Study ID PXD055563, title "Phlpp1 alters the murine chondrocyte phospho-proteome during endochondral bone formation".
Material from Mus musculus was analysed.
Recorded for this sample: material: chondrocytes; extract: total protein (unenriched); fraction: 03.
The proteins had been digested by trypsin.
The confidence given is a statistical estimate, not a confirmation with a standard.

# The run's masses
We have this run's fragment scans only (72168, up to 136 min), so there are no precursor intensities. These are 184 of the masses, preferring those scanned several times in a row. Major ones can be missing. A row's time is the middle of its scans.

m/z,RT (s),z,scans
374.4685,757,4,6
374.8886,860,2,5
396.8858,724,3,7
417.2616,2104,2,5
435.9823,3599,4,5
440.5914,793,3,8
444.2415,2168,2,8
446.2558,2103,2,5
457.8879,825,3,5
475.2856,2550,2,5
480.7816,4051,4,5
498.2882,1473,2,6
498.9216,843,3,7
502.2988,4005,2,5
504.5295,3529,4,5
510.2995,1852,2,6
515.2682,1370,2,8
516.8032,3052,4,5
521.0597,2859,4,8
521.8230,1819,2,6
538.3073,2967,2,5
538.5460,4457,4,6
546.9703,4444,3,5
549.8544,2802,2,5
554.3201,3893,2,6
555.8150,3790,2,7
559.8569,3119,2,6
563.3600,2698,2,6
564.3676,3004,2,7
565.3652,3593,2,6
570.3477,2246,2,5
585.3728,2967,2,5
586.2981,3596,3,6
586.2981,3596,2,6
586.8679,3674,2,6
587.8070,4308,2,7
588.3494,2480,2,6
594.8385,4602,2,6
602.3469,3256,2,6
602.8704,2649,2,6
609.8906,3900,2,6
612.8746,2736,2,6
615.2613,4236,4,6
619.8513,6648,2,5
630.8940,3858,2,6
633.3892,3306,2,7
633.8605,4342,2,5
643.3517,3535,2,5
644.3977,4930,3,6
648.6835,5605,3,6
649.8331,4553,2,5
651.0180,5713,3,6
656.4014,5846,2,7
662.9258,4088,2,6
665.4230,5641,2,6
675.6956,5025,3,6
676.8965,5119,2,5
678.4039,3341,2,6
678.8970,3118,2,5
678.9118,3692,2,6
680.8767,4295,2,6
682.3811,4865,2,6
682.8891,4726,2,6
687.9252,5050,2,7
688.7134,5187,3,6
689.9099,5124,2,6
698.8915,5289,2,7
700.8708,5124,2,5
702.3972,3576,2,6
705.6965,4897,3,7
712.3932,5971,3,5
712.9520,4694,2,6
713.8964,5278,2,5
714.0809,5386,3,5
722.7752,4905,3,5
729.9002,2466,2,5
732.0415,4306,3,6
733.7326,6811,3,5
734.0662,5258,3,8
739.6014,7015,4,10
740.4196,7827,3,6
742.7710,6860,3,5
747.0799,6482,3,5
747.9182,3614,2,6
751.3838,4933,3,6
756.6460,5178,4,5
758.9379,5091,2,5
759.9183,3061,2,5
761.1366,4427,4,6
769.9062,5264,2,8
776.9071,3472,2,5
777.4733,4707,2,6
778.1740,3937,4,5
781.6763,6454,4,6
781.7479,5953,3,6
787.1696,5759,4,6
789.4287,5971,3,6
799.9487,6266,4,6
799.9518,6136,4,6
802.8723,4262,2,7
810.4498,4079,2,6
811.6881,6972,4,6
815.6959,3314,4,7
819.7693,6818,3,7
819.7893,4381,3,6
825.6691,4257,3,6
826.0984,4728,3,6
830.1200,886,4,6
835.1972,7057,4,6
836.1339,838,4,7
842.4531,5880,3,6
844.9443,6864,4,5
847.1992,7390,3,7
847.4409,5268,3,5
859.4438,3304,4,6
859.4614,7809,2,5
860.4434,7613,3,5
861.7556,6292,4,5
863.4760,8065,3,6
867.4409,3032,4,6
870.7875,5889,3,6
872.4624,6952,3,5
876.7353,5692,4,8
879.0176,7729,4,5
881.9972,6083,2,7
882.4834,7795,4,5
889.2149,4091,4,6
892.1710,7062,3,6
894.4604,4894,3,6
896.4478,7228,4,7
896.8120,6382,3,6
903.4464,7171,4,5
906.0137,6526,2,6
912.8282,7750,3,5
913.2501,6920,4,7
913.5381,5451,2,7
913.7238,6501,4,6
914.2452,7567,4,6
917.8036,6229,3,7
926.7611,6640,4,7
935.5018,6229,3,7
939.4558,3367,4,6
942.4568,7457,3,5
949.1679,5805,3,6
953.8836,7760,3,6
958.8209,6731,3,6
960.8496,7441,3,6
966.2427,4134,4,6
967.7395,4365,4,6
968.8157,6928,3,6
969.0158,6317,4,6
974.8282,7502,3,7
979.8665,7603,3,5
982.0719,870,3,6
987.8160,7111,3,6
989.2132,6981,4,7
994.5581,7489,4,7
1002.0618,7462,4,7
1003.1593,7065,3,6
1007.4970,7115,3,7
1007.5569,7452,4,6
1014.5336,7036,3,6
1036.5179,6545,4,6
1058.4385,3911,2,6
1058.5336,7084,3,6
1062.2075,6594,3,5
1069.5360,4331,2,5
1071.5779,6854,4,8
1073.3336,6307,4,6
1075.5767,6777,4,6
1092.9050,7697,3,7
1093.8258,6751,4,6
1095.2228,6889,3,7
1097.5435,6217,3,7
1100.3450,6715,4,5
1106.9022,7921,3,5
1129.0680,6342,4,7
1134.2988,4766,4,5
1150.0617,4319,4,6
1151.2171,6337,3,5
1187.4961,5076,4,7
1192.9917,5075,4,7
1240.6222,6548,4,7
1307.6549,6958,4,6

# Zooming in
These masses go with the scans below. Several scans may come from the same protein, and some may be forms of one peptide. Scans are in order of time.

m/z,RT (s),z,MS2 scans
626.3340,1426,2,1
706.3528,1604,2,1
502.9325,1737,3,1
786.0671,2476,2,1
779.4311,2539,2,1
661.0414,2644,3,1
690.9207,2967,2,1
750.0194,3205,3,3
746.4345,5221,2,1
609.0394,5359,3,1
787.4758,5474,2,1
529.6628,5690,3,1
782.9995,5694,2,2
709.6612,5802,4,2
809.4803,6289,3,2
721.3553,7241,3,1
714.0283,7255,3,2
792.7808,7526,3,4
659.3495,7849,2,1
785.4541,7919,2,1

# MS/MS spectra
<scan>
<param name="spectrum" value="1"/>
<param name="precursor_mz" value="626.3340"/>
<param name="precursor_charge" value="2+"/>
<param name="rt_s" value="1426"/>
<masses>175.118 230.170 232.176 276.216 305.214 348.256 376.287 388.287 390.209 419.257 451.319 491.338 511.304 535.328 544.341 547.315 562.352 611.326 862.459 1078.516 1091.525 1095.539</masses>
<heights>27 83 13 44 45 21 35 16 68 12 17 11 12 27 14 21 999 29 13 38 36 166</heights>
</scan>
Rank 1: (tmtpro)-NQVTDTNR, 90%
Peak labels: 175.118 y1, 390.209 y3, 419.257 b1, 547.315 b2, 862.459 b5, 305.214 cleaved tag

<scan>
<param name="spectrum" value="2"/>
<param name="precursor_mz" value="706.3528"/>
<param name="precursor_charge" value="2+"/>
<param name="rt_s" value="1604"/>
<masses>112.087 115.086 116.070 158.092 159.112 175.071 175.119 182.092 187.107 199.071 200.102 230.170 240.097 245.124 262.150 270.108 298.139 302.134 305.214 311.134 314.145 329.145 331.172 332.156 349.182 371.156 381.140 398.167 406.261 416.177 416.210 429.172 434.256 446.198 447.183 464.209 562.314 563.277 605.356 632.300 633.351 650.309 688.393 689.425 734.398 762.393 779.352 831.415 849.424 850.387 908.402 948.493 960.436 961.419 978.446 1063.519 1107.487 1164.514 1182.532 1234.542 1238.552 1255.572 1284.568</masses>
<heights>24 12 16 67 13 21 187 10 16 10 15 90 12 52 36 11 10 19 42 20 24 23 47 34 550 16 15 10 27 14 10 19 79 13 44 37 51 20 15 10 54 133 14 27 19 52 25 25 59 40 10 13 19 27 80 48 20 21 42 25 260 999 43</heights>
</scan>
Rank 1: (tmtpro)-EQAESVDSSR, 99%
Peak labels: 175.119 y1, 262.150 y2, 349.182 y3, 464.209 y4, 563.277 y5, 650.309 y6, 779.352 y7, 850.387 y8, 978.446 y9, 434.256 b1, 562.314 b2, 633.351 b3, 762.393 b4, 849.424 b5, 948.493 b6, 1063.519 b7, 158.092 y1-NH3, 245.124 y2-NH3, 331.172 y3-H2O, 332.156 y3-NH3, 446.198 y4-H2O, 447.183 y4-NH3, 632.300 y6-H2O, 960.436 y9-H2O, 961.419 y9-NH3, 831.415 b5-H2O, 406.261 a1, 605.356 a3, 734.398 a4, 159.112 SV-CO internal, 175.071 SS internal, 187.107 SV internal, 200.102 QA internal, 302.134 SVD internal, 311.134 QAE-H2O internal, 329.145 QAE internal, 416.177 QAES internal, 112.087 Imm-R-NH3, 305.214 cleaved tag

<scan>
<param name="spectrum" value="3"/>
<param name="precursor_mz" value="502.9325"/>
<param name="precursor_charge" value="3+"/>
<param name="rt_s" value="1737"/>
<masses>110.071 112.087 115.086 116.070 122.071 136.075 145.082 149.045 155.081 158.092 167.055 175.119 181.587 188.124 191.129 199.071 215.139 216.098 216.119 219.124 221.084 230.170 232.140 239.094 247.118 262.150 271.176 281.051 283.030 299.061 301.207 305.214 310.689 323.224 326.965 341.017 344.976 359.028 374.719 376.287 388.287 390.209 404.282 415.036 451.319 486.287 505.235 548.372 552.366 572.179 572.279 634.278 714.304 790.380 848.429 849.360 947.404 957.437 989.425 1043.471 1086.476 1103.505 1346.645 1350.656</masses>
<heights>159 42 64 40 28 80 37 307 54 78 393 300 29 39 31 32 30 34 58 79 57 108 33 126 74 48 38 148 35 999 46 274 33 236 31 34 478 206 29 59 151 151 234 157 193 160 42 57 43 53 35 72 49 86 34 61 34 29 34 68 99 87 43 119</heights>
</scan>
Rank 1: (tmtpro)-VPTDREDSQR, 99%
Peak labels: 175.119 y1, 390.209 y3, 505.235 y4, 634.278 y5, 790.380 y6, 1103.505 y9, 404.282 b1, 158.092 y1-NH3, 989.425 y8-NH3, 1086.476 y9-NH3, 376.287 a1, 112.087 Imm-R-NH3, 305.214 cleaved tag

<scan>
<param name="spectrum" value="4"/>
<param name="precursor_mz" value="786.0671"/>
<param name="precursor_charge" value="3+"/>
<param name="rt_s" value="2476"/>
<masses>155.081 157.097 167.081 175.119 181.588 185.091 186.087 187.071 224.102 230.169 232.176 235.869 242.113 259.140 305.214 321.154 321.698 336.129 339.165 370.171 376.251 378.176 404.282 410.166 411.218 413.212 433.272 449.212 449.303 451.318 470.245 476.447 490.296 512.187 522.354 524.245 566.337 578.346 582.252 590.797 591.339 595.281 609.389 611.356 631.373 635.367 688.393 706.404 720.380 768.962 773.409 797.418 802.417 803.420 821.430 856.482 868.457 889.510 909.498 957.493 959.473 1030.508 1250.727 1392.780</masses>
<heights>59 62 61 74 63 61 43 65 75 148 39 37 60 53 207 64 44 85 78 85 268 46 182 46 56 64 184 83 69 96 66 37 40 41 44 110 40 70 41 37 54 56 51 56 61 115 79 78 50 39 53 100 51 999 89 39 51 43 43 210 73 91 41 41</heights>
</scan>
Rank 1: (tmtpro)-AGGTETPSANGEAGGGESAK(tmtpro), 99%
Peak labels: 451.318 y1, 522.354 y2, 609.389 y3, 909.498 y7, 376.251 b1, 433.272 b2, 490.296 b3, 591.339 b4, 720.380 b5, 821.430 b6, 803.420 b6-H2O, 186.087 AGG internal, 370.171 PSAN internal, 305.214 cleaved tag

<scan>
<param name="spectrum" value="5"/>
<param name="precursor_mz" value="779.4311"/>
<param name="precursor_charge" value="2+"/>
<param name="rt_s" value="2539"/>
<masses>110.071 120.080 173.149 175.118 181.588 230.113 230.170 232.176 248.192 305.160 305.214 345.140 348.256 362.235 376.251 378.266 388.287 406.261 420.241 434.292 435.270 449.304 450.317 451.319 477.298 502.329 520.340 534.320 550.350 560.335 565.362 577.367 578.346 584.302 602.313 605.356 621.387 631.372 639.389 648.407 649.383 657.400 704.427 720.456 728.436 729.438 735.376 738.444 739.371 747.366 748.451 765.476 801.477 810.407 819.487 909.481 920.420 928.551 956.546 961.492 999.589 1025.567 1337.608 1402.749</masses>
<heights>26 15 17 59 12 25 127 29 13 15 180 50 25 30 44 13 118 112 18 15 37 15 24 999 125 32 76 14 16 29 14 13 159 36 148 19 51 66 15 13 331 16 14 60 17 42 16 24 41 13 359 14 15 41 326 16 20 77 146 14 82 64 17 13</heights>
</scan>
Rank 1: (tmtpro)-TATAVAHC(triox)K(tmtpro), 90%
Peak labels: 451.319 y1, 602.313 y2, 739.371 y3, 810.407 y4, 909.481 y5, 406.261 b1, 477.298 b2, 578.346 b3, 649.383 b4, 748.451 b5, 819.487 b6, 956.546 b7, 434.292 y1-NH3, 584.302 y2-H2O, 560.335 b3-H2O, 631.372 b4-H2O, 801.477 b6-H2O, 378.266 a1, 449.304 a2, 550.350 a3, 621.387 a4, 720.456 a5, 928.551 a7, 110.071 Imm-H, 305.214 cleaved tag

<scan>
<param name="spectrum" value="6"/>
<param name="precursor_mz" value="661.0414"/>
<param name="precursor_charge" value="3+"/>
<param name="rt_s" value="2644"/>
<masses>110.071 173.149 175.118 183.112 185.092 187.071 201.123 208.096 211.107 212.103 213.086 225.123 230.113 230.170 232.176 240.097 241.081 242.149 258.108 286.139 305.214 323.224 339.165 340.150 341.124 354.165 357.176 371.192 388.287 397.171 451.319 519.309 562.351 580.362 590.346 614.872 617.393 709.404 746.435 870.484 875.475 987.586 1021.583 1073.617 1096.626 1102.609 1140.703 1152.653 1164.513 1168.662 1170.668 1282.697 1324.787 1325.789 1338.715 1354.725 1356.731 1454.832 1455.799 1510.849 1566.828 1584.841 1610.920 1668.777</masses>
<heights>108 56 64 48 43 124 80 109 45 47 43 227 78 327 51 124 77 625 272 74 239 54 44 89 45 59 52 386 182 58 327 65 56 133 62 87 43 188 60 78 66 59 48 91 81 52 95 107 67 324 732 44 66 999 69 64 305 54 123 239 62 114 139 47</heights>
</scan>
Rank 1: IQEVGEPSK(tmtpro)EEK(tmtpro), 99%
Peak labels: 451.319 y1, 580.362 y2, 709.404 y3, 614.872 y5++, 1325.789 y6, 1454.832 y7, 1610.920 y9, 870.484 y10++, 242.149 b2, 371.192 b3, 562.351 y2-H2O, 225.123 b2-NH3, 354.165 b3-NH3, 286.139 EVG internal, 339.165 QEV-H2O internal, 357.176 QEV internal, 617.393 PSK(tmtpro) internal, 746.435 EPSK(tmtpro) internal, 875.475 PSK(tmtpro)EE internal, 305.214 cleaved tag

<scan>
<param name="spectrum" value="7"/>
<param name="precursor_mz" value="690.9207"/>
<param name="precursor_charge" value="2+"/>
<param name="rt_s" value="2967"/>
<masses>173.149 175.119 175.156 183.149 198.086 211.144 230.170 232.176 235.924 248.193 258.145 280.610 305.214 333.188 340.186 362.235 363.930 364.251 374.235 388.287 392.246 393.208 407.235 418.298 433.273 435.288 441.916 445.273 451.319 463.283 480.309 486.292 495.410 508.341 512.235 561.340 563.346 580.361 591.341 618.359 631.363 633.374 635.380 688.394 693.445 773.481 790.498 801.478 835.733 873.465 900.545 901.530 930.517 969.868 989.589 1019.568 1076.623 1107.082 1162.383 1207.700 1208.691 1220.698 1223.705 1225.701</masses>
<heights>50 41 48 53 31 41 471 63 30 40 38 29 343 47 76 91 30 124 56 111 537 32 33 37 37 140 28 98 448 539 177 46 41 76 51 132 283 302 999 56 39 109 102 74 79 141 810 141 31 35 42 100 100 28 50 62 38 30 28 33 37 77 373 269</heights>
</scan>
Rank 1: (tmtpro)-SAQPIEK(tmtpro), 99%
Peak labels: 451.319 y1, 580.361 y2, 693.445 y3, 790.498 y4, 989.589 y6, 392.246 b1, 463.283 b2, 591.341 b3, 688.394 b4, 801.478 b5, 930.517 b6, 900.545 y5-H2O, 901.530 y5-NH3, 486.292 y6-H2O++, 445.273 b2-H2O, 364.251 a1, 435.288 a2, 563.346 a3, 773.481 a5, 183.149 PI-CO internal, 211.144 PI internal, 340.186 PIE internal, 305.214 cleaved tag

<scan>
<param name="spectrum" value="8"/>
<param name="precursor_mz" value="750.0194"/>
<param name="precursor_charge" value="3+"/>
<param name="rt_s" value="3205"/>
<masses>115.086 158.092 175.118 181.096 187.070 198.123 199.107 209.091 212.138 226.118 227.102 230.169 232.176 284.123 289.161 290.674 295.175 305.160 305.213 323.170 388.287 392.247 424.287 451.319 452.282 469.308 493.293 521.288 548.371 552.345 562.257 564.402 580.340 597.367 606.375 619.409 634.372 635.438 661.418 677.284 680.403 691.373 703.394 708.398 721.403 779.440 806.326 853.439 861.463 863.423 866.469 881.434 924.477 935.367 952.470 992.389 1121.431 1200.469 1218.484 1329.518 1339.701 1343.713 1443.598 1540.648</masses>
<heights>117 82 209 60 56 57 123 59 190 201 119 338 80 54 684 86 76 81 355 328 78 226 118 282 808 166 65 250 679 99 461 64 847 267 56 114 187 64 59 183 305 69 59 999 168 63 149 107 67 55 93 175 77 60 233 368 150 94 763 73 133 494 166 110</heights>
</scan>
Rank 1: (tmtpro)-FQQPPQPEGEEDASDGGR, 99%
Peak labels: 175.118 y1, 289.161 y3, 562.257 y6, 677.284 y7, 806.326 y8, 935.367 y9, 992.389 y10, 1121.431 y11, 1218.484 y12, 1443.598 y14, 1540.648 y15, 452.282 b1, 580.340 b2, 708.398 b3, 158.092 y1-NH3, 1200.469 y12-H2O, 1329.518 y13-NH3, 691.373 b3-NH3, 424.287 a1, 552.345 a2, 680.403 a3, 187.070 EG internal, 198.123 QP-CO internal, 199.107 PE-CO internal, 209.091 PE-H2O internal, 226.118 QP internal, 227.102 PE internal, 284.123 PEG internal, 323.170 QPP internal, 305.213 cleaved tag

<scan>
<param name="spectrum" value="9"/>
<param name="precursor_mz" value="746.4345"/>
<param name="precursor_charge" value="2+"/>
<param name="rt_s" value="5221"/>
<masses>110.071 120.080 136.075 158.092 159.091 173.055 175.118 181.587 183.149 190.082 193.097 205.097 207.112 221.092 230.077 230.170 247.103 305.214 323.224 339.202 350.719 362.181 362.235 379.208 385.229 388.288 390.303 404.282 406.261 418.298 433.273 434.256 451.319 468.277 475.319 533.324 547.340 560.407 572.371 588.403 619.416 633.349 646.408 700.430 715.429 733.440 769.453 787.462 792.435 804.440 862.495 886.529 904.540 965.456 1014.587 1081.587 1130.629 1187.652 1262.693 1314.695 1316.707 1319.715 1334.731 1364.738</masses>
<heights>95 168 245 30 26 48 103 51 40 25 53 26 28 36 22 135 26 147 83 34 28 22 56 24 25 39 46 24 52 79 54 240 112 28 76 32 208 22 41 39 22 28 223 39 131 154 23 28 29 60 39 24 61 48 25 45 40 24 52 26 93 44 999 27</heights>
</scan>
Rank 1: (tmtpro)-GPLQSVQVFGR, 90%
Peak labels: 175.118 y1, 379.208 y3, 792.435 y7, 1130.629 y10, 362.235 b1, 572.371 b3, 700.430 b4, 787.462 b5, 886.529 b6, 1014.587 b7, 158.092 y1-NH3, 362.181 y3-NH3, 769.453 b5-H2O, 120.080 Imm-F, 305.214 cleaved tag

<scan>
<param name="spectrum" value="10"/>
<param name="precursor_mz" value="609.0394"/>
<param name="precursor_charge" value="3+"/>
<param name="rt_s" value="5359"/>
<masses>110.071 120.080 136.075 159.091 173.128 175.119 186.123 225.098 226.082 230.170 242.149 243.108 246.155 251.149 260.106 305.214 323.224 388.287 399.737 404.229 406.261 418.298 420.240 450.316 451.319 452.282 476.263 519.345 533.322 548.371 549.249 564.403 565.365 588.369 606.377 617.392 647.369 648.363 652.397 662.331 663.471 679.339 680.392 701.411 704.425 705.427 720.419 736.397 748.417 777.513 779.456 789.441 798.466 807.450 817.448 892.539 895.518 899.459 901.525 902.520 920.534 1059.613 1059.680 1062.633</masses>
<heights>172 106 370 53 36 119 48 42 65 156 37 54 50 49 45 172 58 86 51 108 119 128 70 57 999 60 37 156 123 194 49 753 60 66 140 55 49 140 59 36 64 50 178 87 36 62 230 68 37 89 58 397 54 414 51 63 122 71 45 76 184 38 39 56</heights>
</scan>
Rank 1: (tmtpro)-TLSNSLQNVIK(tmtpro), 99%
Peak labels: 451.319 y1, 564.403 y2, 663.471 y3, 777.513 y4, 406.261 b1, 519.345 b2, 606.377 b3, 720.419 b4, 807.450 b5, 920.534 b6, 588.369 b3-H2O, 789.441 b5-H2O, 902.520 b6-H2O, 779.456 a5, 892.539 a6, 242.149 LQ internal, 243.108 QN internal, 305.214 cleaved tag

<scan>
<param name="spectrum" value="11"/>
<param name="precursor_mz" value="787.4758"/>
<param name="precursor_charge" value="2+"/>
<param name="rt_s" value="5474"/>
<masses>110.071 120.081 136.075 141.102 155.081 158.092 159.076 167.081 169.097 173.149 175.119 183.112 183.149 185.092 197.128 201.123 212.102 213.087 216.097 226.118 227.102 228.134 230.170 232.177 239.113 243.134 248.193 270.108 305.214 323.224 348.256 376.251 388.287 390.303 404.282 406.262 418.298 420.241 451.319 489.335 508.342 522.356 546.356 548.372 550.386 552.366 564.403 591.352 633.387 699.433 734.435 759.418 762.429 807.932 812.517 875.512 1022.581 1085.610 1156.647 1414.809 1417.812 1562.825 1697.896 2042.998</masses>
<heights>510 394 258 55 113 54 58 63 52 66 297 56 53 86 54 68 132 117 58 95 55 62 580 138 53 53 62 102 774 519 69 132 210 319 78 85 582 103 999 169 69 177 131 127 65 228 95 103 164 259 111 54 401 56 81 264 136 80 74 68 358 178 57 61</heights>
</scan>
Rank 1: (tmtpro)-LAGSELFTK(tmtpro), 99%
Peak labels: 451.319 y1, 552.366 y2, 699.433 y3, 812.517 y4, 1085.610 y7, 1156.647 y8, 418.298 b1, 489.335 b2, 546.356 b3, 633.387 b4, 762.429 b5, 875.512 b6, 1022.581 b7, 390.303 a1, 734.435 a5, 216.097 AGS internal, 120.081 Imm-F, 305.214 cleaved tag

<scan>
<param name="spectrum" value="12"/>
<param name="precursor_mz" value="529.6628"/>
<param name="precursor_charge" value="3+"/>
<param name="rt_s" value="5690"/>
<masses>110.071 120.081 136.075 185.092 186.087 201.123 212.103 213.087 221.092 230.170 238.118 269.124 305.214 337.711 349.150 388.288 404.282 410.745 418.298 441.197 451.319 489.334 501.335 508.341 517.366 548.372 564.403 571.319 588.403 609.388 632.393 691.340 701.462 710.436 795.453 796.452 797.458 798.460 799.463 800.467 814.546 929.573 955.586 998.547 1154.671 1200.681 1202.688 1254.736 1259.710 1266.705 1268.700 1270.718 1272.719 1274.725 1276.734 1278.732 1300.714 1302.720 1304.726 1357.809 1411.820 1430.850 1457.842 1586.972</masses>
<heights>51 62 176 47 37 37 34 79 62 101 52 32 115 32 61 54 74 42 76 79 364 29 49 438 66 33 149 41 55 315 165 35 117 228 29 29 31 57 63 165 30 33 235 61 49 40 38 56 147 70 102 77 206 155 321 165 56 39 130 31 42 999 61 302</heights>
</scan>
Rank 1: none found

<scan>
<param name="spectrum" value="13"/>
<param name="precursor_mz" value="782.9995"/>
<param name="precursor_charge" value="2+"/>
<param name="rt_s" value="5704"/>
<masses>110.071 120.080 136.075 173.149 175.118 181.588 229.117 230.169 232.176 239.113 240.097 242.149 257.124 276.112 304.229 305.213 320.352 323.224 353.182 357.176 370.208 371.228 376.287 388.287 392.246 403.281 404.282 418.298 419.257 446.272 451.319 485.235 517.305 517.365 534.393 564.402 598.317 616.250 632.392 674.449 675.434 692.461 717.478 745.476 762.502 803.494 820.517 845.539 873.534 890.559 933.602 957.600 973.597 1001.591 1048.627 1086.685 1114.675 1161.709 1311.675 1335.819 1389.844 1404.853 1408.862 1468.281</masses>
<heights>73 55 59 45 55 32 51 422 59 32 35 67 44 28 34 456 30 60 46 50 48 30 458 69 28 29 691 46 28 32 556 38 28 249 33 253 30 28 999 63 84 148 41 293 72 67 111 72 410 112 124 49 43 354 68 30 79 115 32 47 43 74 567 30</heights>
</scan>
Rank 1: (tmtpro)-VLDLQQIK(tmtpro), 99%
Peak labels: 451.319 y1, 564.402 y2, 692.461 y3, 820.517 y4, 933.602 y5, 1048.627 y6, 1161.709 y7, 404.282 b1, 517.365 b2, 632.392 b3, 745.476 b4, 873.534 b5, 1001.591 b6, 1114.675 b7, 674.449 y3-H2O, 675.434 y3-NH3, 803.494 y4-NH3, 376.287 a1, 717.478 a4, 845.539 a5, 973.597 a6, 1086.685 a7, 229.117 LD internal, 242.149 LQ internal, 257.124 QQ internal, 357.176 DLQ internal, 370.208 LQQ internal, 485.235 DLQQ internal, 305.213 cleaved tag

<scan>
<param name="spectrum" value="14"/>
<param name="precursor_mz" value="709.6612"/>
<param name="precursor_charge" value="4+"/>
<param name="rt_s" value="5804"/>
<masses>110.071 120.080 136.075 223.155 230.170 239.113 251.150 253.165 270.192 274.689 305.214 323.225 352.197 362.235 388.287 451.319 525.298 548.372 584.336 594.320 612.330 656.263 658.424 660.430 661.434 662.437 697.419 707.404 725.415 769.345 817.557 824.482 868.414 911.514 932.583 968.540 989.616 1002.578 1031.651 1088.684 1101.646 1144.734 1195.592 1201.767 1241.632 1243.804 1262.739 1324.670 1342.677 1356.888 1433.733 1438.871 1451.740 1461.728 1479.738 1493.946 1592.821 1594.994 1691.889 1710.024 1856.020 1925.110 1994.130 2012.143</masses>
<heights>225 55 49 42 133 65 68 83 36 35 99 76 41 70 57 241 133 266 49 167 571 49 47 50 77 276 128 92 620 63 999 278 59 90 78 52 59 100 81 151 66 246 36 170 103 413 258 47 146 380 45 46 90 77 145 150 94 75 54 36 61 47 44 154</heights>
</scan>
Rank 1: (tmtpro)-GYSLVSGGTDTHLVLVDLRPK(tmtpro), 99%
Peak labels: 451.319 y1, 548.372 y2, 274.689 y2++, 817.557 y4, 932.583 y5, 1031.651 y6, 1144.734 y7, 1243.804 y8, 1356.888 y9, 1493.946 y10, 1594.994 y11, 1710.024 y12, 1925.110 y15, 2012.143 y16, 362.235 b1, 525.298 b2, 612.330 b3, 725.415 b4, 824.482 b5, 911.514 b6, 968.540 b7, 1241.632 b10, 1342.677 b11, 1479.738 b12, 1592.821 b13, 1691.889 b14, 1994.130 y16-H2O, 594.320 b3-H2O, 707.404 b4-H2O, 1324.670 b11-H2O, 1461.728 b12-H2O, 584.336 a3, 697.419 a4, 1451.740 a12, 223.155 HL-CO internal, 239.113 TH internal, 251.150 HL internal, 270.192 LR internal, 352.197 THL internal, 110.071 Imm-H, 136.075 Imm-Y, 305.214 cleaved tag

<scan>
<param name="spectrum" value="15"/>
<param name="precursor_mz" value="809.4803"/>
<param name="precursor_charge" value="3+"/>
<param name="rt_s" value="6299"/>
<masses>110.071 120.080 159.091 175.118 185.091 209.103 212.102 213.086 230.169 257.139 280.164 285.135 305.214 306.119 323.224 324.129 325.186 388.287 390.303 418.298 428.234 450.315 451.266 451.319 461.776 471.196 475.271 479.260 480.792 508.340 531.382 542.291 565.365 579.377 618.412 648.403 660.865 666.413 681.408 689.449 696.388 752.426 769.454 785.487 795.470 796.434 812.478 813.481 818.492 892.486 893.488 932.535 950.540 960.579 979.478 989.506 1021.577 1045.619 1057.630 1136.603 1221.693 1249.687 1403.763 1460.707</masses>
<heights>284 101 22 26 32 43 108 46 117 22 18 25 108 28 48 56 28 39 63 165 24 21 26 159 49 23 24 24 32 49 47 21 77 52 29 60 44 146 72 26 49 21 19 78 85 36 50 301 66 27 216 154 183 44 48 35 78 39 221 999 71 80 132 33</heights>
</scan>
Rank 1: (tmtpro)-ILSAENIPNLPPGGGLAGK(tmtpro), 99%
Peak labels: 451.319 y1, 508.340 y2, 579.377 y3, 960.579 y8, 480.792 y8++, 1057.630 y9, 418.298 b1, 531.382 b2, 618.412 b3, 689.449 b4, 818.492 b5, 932.535 b6, 1045.619 b7, 390.303 a1, 212.102 PGG internal, 325.186 NIP internal, 479.260 PPGGGL internal, 305.214 cleaved tag

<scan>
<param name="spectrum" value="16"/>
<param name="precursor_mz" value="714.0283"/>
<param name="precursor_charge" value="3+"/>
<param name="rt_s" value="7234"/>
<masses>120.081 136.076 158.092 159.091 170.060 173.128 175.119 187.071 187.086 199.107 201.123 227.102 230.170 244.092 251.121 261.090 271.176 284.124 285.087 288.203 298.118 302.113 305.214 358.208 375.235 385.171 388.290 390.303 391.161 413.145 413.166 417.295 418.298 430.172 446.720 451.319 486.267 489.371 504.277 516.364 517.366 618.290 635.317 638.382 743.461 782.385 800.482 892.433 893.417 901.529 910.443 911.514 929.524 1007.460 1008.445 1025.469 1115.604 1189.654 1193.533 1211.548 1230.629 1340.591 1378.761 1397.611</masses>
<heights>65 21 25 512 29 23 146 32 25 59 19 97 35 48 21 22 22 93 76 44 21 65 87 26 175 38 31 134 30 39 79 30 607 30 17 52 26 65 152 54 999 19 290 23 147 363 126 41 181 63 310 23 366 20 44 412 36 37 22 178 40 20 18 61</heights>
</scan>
Rank 1: (tmtpro)-IVPEGEWDQFMESLR, 99%
Peak labels: 175.119 y1, 288.203 y2, 375.235 y3, 504.277 y4, 635.317 y5, 782.385 y6, 910.443 y7, 1025.469 y8, 1211.548 y9, 1340.591 y10, 1397.611 y11, 418.298 b1, 517.366 b2, 743.461 b4, 800.482 b5, 929.524 b6, 1115.604 b7, 1230.629 b8, 158.092 y1-NH3, 271.176 y2-NH3, 358.208 y3-NH3, 486.267 y4-H2O, 618.290 y5-NH3, 892.433 y7-H2O, 893.417 y7-NH3, 446.720 y7-H2O++, 1007.460 y8-H2O, 1008.445 y8-NH3, 1193.533 y9-H2O, 911.514 b6-H2O, 390.303 a1, 489.371 a2, 901.529 a6, 173.128 SL-CO internal, 187.071 EG internal, 199.107 PE-CO internal, 201.123 SL internal, 227.102 PE internal, 244.092 DQ internal, 261.090 ME internal, 284.124 PEG internal, 302.113 WD internal, 391.161 DQF internal, 413.166 PEGE internal, 430.172 WDQ internal, 120.081 Imm-F, 159.091 Imm-W, 305.214 cleaved tag

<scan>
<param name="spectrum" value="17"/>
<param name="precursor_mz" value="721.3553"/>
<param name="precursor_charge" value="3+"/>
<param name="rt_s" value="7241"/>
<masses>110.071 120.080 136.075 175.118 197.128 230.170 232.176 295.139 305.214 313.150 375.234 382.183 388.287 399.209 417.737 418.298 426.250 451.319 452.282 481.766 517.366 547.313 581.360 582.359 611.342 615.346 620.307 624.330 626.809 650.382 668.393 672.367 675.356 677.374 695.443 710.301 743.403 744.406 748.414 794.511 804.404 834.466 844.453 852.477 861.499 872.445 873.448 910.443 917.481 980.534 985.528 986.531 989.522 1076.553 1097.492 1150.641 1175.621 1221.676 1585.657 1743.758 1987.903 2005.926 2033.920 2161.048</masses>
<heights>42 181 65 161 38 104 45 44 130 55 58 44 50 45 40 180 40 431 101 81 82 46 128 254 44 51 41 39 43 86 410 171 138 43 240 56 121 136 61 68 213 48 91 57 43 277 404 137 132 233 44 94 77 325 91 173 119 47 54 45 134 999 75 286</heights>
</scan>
Rank 1: (tmtpro)-IVPEGEWDQFMESLR, carrying a sodium ion in place of a proton (+21.982 Da) at an undetermined site, 40%
Peak labels: 175.118 y1, 375.234 y3, 910.443 y7, 710.301 y11++, 418.298 b1, 517.366 b2, 120.080 Imm-F, 305.214 cleaved tag

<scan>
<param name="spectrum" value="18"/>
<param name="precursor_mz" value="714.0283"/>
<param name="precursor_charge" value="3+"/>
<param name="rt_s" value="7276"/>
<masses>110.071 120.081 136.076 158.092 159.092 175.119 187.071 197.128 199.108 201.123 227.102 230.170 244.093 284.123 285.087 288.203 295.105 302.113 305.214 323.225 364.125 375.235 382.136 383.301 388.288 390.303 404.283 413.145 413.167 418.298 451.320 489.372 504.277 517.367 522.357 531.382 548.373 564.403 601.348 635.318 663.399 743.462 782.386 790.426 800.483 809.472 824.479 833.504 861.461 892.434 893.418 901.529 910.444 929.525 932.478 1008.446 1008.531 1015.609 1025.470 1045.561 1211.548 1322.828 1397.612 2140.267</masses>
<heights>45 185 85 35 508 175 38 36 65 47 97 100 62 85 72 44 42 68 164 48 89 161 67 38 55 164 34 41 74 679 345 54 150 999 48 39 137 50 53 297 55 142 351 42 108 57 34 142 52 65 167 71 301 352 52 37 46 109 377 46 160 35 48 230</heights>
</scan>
Same precursor as scan 16. Shared peaks include scan 16's y3, y4, y5, y6, y7, y8, y9 and y11.
Rank 1: (tmtpro)-IVPEGEWDQFMESLR, 99%
Peak labels: 175.119 y1, 288.203 y2, 375.235 y3, 504.277 y4, 635.318 y5, 782.386 y6, 910.444 y7, 1025.470 y8, 1211.548 y9, 1397.612 y11, 418.298 b1, 517.367 b2, 743.462 b4, 800.483 b5, 929.525 b6, 158.092 y1-NH3, 892.434 y7-H2O, 893.418 y7-NH3, 1008.446 y8-NH3, 390.303 a1, 489.372 a2, 901.529 a6, 187.071 EG internal, 197.128 VP internal, 199.108 PE-CO internal, 201.123 SL internal, 227.102 PE internal, 244.093 DQ internal, 284.123 PEG internal, 302.113 WD internal, 413.167 PEGE internal, 120.081 Imm-F, 159.092 Imm-W, 305.214 cleaved tag

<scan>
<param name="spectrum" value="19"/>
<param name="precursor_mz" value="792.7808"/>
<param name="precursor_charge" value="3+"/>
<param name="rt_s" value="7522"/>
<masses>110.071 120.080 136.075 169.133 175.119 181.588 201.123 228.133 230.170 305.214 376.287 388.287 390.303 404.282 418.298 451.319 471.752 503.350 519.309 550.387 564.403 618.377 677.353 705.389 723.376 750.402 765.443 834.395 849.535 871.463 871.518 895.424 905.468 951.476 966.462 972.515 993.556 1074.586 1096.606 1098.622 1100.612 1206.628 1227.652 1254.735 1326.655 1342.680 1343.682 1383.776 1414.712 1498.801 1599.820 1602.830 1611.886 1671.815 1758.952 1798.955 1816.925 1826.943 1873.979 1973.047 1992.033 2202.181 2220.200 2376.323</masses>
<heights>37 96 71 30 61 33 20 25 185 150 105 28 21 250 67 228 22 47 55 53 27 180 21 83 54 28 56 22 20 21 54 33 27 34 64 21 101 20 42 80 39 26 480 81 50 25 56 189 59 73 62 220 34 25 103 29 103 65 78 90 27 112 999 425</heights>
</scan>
Rank 1: (tmtpro)-VVDFIDEGVNIGLEVK(tmtpro), carrying a sodium ion in place of a proton (+21.982 Da) at an undetermined site, 90%
Peak labels: 451.319 y1, 550.387 y2, 849.535 y5, 1383.776 y10, 1498.801 y11, 1611.886 y12, 1758.952 y13, 1873.979 y14, 1973.047 y15, 404.282 b1, 503.350 b2, 618.377 b3, 765.443 b4, 993.556 b6, 1414.712 b10, 1826.943 b14, 871.463 y13-NH3++, 376.287 a1, 1798.955 a14, 2376.323 precursor, 120.080 Imm-F, 305.214 cleaved tag

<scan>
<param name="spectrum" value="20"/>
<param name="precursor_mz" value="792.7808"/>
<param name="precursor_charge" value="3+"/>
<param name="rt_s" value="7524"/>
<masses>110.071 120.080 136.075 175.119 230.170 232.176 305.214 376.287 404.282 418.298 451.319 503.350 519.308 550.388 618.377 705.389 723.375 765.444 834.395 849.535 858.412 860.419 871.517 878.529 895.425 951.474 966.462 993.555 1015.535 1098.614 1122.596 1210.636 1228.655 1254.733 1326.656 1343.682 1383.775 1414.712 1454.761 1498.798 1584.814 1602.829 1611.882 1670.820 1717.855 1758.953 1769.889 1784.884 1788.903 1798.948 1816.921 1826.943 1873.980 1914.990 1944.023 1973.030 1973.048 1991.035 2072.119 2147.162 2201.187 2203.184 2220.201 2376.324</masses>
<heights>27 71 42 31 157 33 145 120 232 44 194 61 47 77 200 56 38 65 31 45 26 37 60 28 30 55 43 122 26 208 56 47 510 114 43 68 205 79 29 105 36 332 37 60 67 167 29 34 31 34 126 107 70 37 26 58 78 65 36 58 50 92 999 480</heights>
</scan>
Rank 1: unknown

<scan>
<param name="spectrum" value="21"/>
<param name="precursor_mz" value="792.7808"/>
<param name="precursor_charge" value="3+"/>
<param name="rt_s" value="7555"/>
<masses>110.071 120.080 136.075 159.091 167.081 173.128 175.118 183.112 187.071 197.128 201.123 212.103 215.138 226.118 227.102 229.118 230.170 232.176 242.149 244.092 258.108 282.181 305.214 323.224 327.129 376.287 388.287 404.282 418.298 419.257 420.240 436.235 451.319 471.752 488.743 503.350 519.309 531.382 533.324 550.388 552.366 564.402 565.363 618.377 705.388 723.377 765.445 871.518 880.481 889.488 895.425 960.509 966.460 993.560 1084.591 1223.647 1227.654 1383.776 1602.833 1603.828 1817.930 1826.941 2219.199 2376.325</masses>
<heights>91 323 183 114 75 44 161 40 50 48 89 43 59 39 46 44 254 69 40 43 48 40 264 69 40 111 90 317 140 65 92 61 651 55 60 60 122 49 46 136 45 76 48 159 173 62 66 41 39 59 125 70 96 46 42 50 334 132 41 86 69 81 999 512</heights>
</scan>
The same precursor as scan 19. A modification may sit on another residue here, which would move the fragments between the two sites. The peaks in common include that scan's b2, b3, b4, b6, b14, y1, y2 and y10.
Rank 1: (tmtpro)-VVDFIDEGVNIGLEVK(tmtpro) + a sodium ion in place of a proton (+21.982 Da) (site open), 90%
Peak labels: 451.319 y1, 550.388 y2, 871.518 y5, 1383.776 y10, 404.282 b1, 503.350 b2, 618.377 b3, 765.445 b4, 993.560 b6, 1826.941 b14, 376.287 a1, 2376.325 precursor, 120.080 Imm-F, 305.214 cleaved tag

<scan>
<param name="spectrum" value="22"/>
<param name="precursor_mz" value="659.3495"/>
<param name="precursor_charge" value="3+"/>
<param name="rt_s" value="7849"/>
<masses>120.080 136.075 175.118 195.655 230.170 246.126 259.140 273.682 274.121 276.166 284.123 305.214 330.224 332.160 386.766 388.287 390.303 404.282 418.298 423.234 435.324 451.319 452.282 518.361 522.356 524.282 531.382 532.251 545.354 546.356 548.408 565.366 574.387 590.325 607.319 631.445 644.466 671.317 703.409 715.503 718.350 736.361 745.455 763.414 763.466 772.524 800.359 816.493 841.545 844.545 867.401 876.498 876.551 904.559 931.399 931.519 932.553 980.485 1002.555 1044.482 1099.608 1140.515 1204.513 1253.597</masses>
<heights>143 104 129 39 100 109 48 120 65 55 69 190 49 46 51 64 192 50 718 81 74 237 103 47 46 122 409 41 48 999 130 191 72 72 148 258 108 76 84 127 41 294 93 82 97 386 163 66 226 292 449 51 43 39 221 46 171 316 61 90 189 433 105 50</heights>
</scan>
Rank 1: (tmtpro)-IQLLC(cam)LMEM(ox)TFTR, 99%
Peak labels: 175.118 y1, 276.166 y2, 423.234 y3, 524.282 y4, 671.317 y5, 800.359 y6, 931.399 y7, 1044.482 y8, 1204.513 y9, 418.298 b1, 546.356 b2, 772.524 b4, 932.553 b5, 259.140 y2-NH3, 607.319 y5-CH4SO, 736.361 y6-CH4SO, 867.401 y7-CH4SO, 980.485 y8-CH4SO, 1140.515 y9-CH4SO, 1253.597 y10-CH4SO, 390.303 a1, 518.361 a2, 631.445 a3, 904.559 a5, 246.126 LC(cam)-CO internal, 274.121 LC(cam) internal, 120.080 Imm-F, 305.214 cleaved tag

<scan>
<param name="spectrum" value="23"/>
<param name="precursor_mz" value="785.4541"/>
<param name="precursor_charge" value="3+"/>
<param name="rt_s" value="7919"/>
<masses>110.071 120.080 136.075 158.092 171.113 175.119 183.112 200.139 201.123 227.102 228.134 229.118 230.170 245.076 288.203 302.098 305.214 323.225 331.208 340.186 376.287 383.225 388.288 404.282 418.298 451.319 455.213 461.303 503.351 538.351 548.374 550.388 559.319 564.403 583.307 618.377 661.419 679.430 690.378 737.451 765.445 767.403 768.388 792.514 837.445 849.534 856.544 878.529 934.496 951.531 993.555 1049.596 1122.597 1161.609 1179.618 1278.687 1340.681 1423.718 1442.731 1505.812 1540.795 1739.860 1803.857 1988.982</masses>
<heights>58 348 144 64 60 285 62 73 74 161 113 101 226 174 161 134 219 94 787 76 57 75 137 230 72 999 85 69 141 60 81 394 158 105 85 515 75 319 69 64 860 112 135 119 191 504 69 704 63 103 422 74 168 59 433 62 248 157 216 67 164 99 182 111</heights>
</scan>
Compared with scan 19, the neutral mass is about 21.98 Da lighter. Shared peaks include that scan's b1, b2, b3, b4, b6, y1, y2 and y5.
Rank 1: (tmtpro)-VVDFIDEGVNIGLEVK(tmtpro), 99%
Peak labels: 451.319 y1, 550.388 y2, 679.430 y3, 792.514 y4, 849.534 y5, 404.282 b1, 503.351 b2, 618.377 b3, 765.445 b4, 878.529 b5, 993.555 b6, 1122.597 b7, 1179.618 b8, 1278.687 b9, 1505.812 b11, 661.419 y3-H2O, 1161.609 b8-H2O, 376.287 a1, 737.451 a4, 171.113 IG internal, 200.139 NI-CO internal, 201.123 ID-CO internal, 228.134 NI internal, 229.118 ID internal, 245.076 DE internal, 302.098 DEG internal, 120.080 Imm-F, 305.214 cleaved tag

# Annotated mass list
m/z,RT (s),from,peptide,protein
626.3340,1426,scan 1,(tmtpro)-NQVTDTNR,Exoc6b
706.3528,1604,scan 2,(tmtpro)-EQAESVDSSR,Zc3h13
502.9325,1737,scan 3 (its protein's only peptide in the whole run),(tmtpro)-VPTDREDSQR,Sema4d (rests on one peptide)
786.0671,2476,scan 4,(tmtpro)-AGGTETPSANGEAGGGESAK(tmtpro),Dnajb12
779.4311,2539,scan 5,(tmtpro)-TATAVAHC(triox)K(tmtpro),Rps16
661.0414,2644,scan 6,IQEVGEPSK(tmtpro)EEK(tmtpro),Sec62
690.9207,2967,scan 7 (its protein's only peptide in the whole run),(tmtpro)-SAQPIEK(tmtpro),Cdk6 (rests on one peptide)
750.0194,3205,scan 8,(tmtpro)-FQQPPQPEGEEDASDGGR,Nsun2
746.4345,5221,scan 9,(tmtpro)-GPLQSVQVFGR,Rps16
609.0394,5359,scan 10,(tmtpro)-TLSNSLQNVIK(tmtpro),Exoc6b
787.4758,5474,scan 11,(tmtpro)-LAGSELFTK(tmtpro),Zc3h13
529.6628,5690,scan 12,unassigned,-
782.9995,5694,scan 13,(tmtpro)-VLDLQQIK(tmtpro),Psmd13
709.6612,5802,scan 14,(tmtpro)-GYSLVSGGTDTHLVLVDLRPK(tmtpro),Shmt2
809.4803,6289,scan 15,(tmtpro)-ILSAENIPNLPPGGGLAGK(tmtpro),Ppm1b
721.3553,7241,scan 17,"(tmtpro)-IVPEGEWDQFMESLR, carrying a sodium ion in place of a proton (+21.982 Da) at an undetermined site (only a guess)","Nsun2, if the peptide is right"
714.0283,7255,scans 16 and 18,(tmtpro)-IVPEGEWDQFMESLR,Nsun2
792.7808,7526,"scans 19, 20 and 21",(tmtpro)-VVDFIDEGVNIGLEVK(tmtpro) with a sodium ion in place of a proton (+21.982 Da); the site is not settled,Shmt2
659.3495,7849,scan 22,(tmtpro)-IQLLC(cam)LMEM(ox)TFTR,Psmd13
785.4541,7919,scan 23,(tmtpro)-VVDFIDEGVNIGLEVK(tmtpro),Shmt2

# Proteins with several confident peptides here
- Scans 1 and 10: 2 peptides of Exocyst complex component 6B (Exoc6b, A6H5Z3). These scans cover residues 93-100 and 536-546 of its 810 residues.
- Scans 2 and 11: 2 peptides of Zinc finger CCCH domain-containing protein 13 (Zc3h13, E9Q784). These scans cover residues 998-1007 and 1597-1605 of its 1729 residues.
- Scans 5 and 9: 2 peptides of Small ribosomal subunit protein uS9 (Rps16, P14131). These scans cover residues 5-15 and 18-26 of its 146 residues.
- Scans 8, 16 and 18: 2 peptides of RNA cytosine C(5)-methyltransferase NSUN2 (Nsun2, Q1HFZ0). These scans cover residues 10-27 and 57-71 of its 757 residues. Scan 17 may belong here too.
- Scans 13 and 22: 2 peptides of 26S proteasome non-ATPase regulatory subunit 13 (Psmd13, Q9WVJ2). These scans cover residues 272-284 and 340-347 of its 376 residues.
- Scans 14, 19, 21 and 23: 2 peptides of Serine hydroxymethyltransferase, mitochondrial (Shmt2, Q9CZN7). These scans cover residues 369-389 and 444-459 of its 504 residues.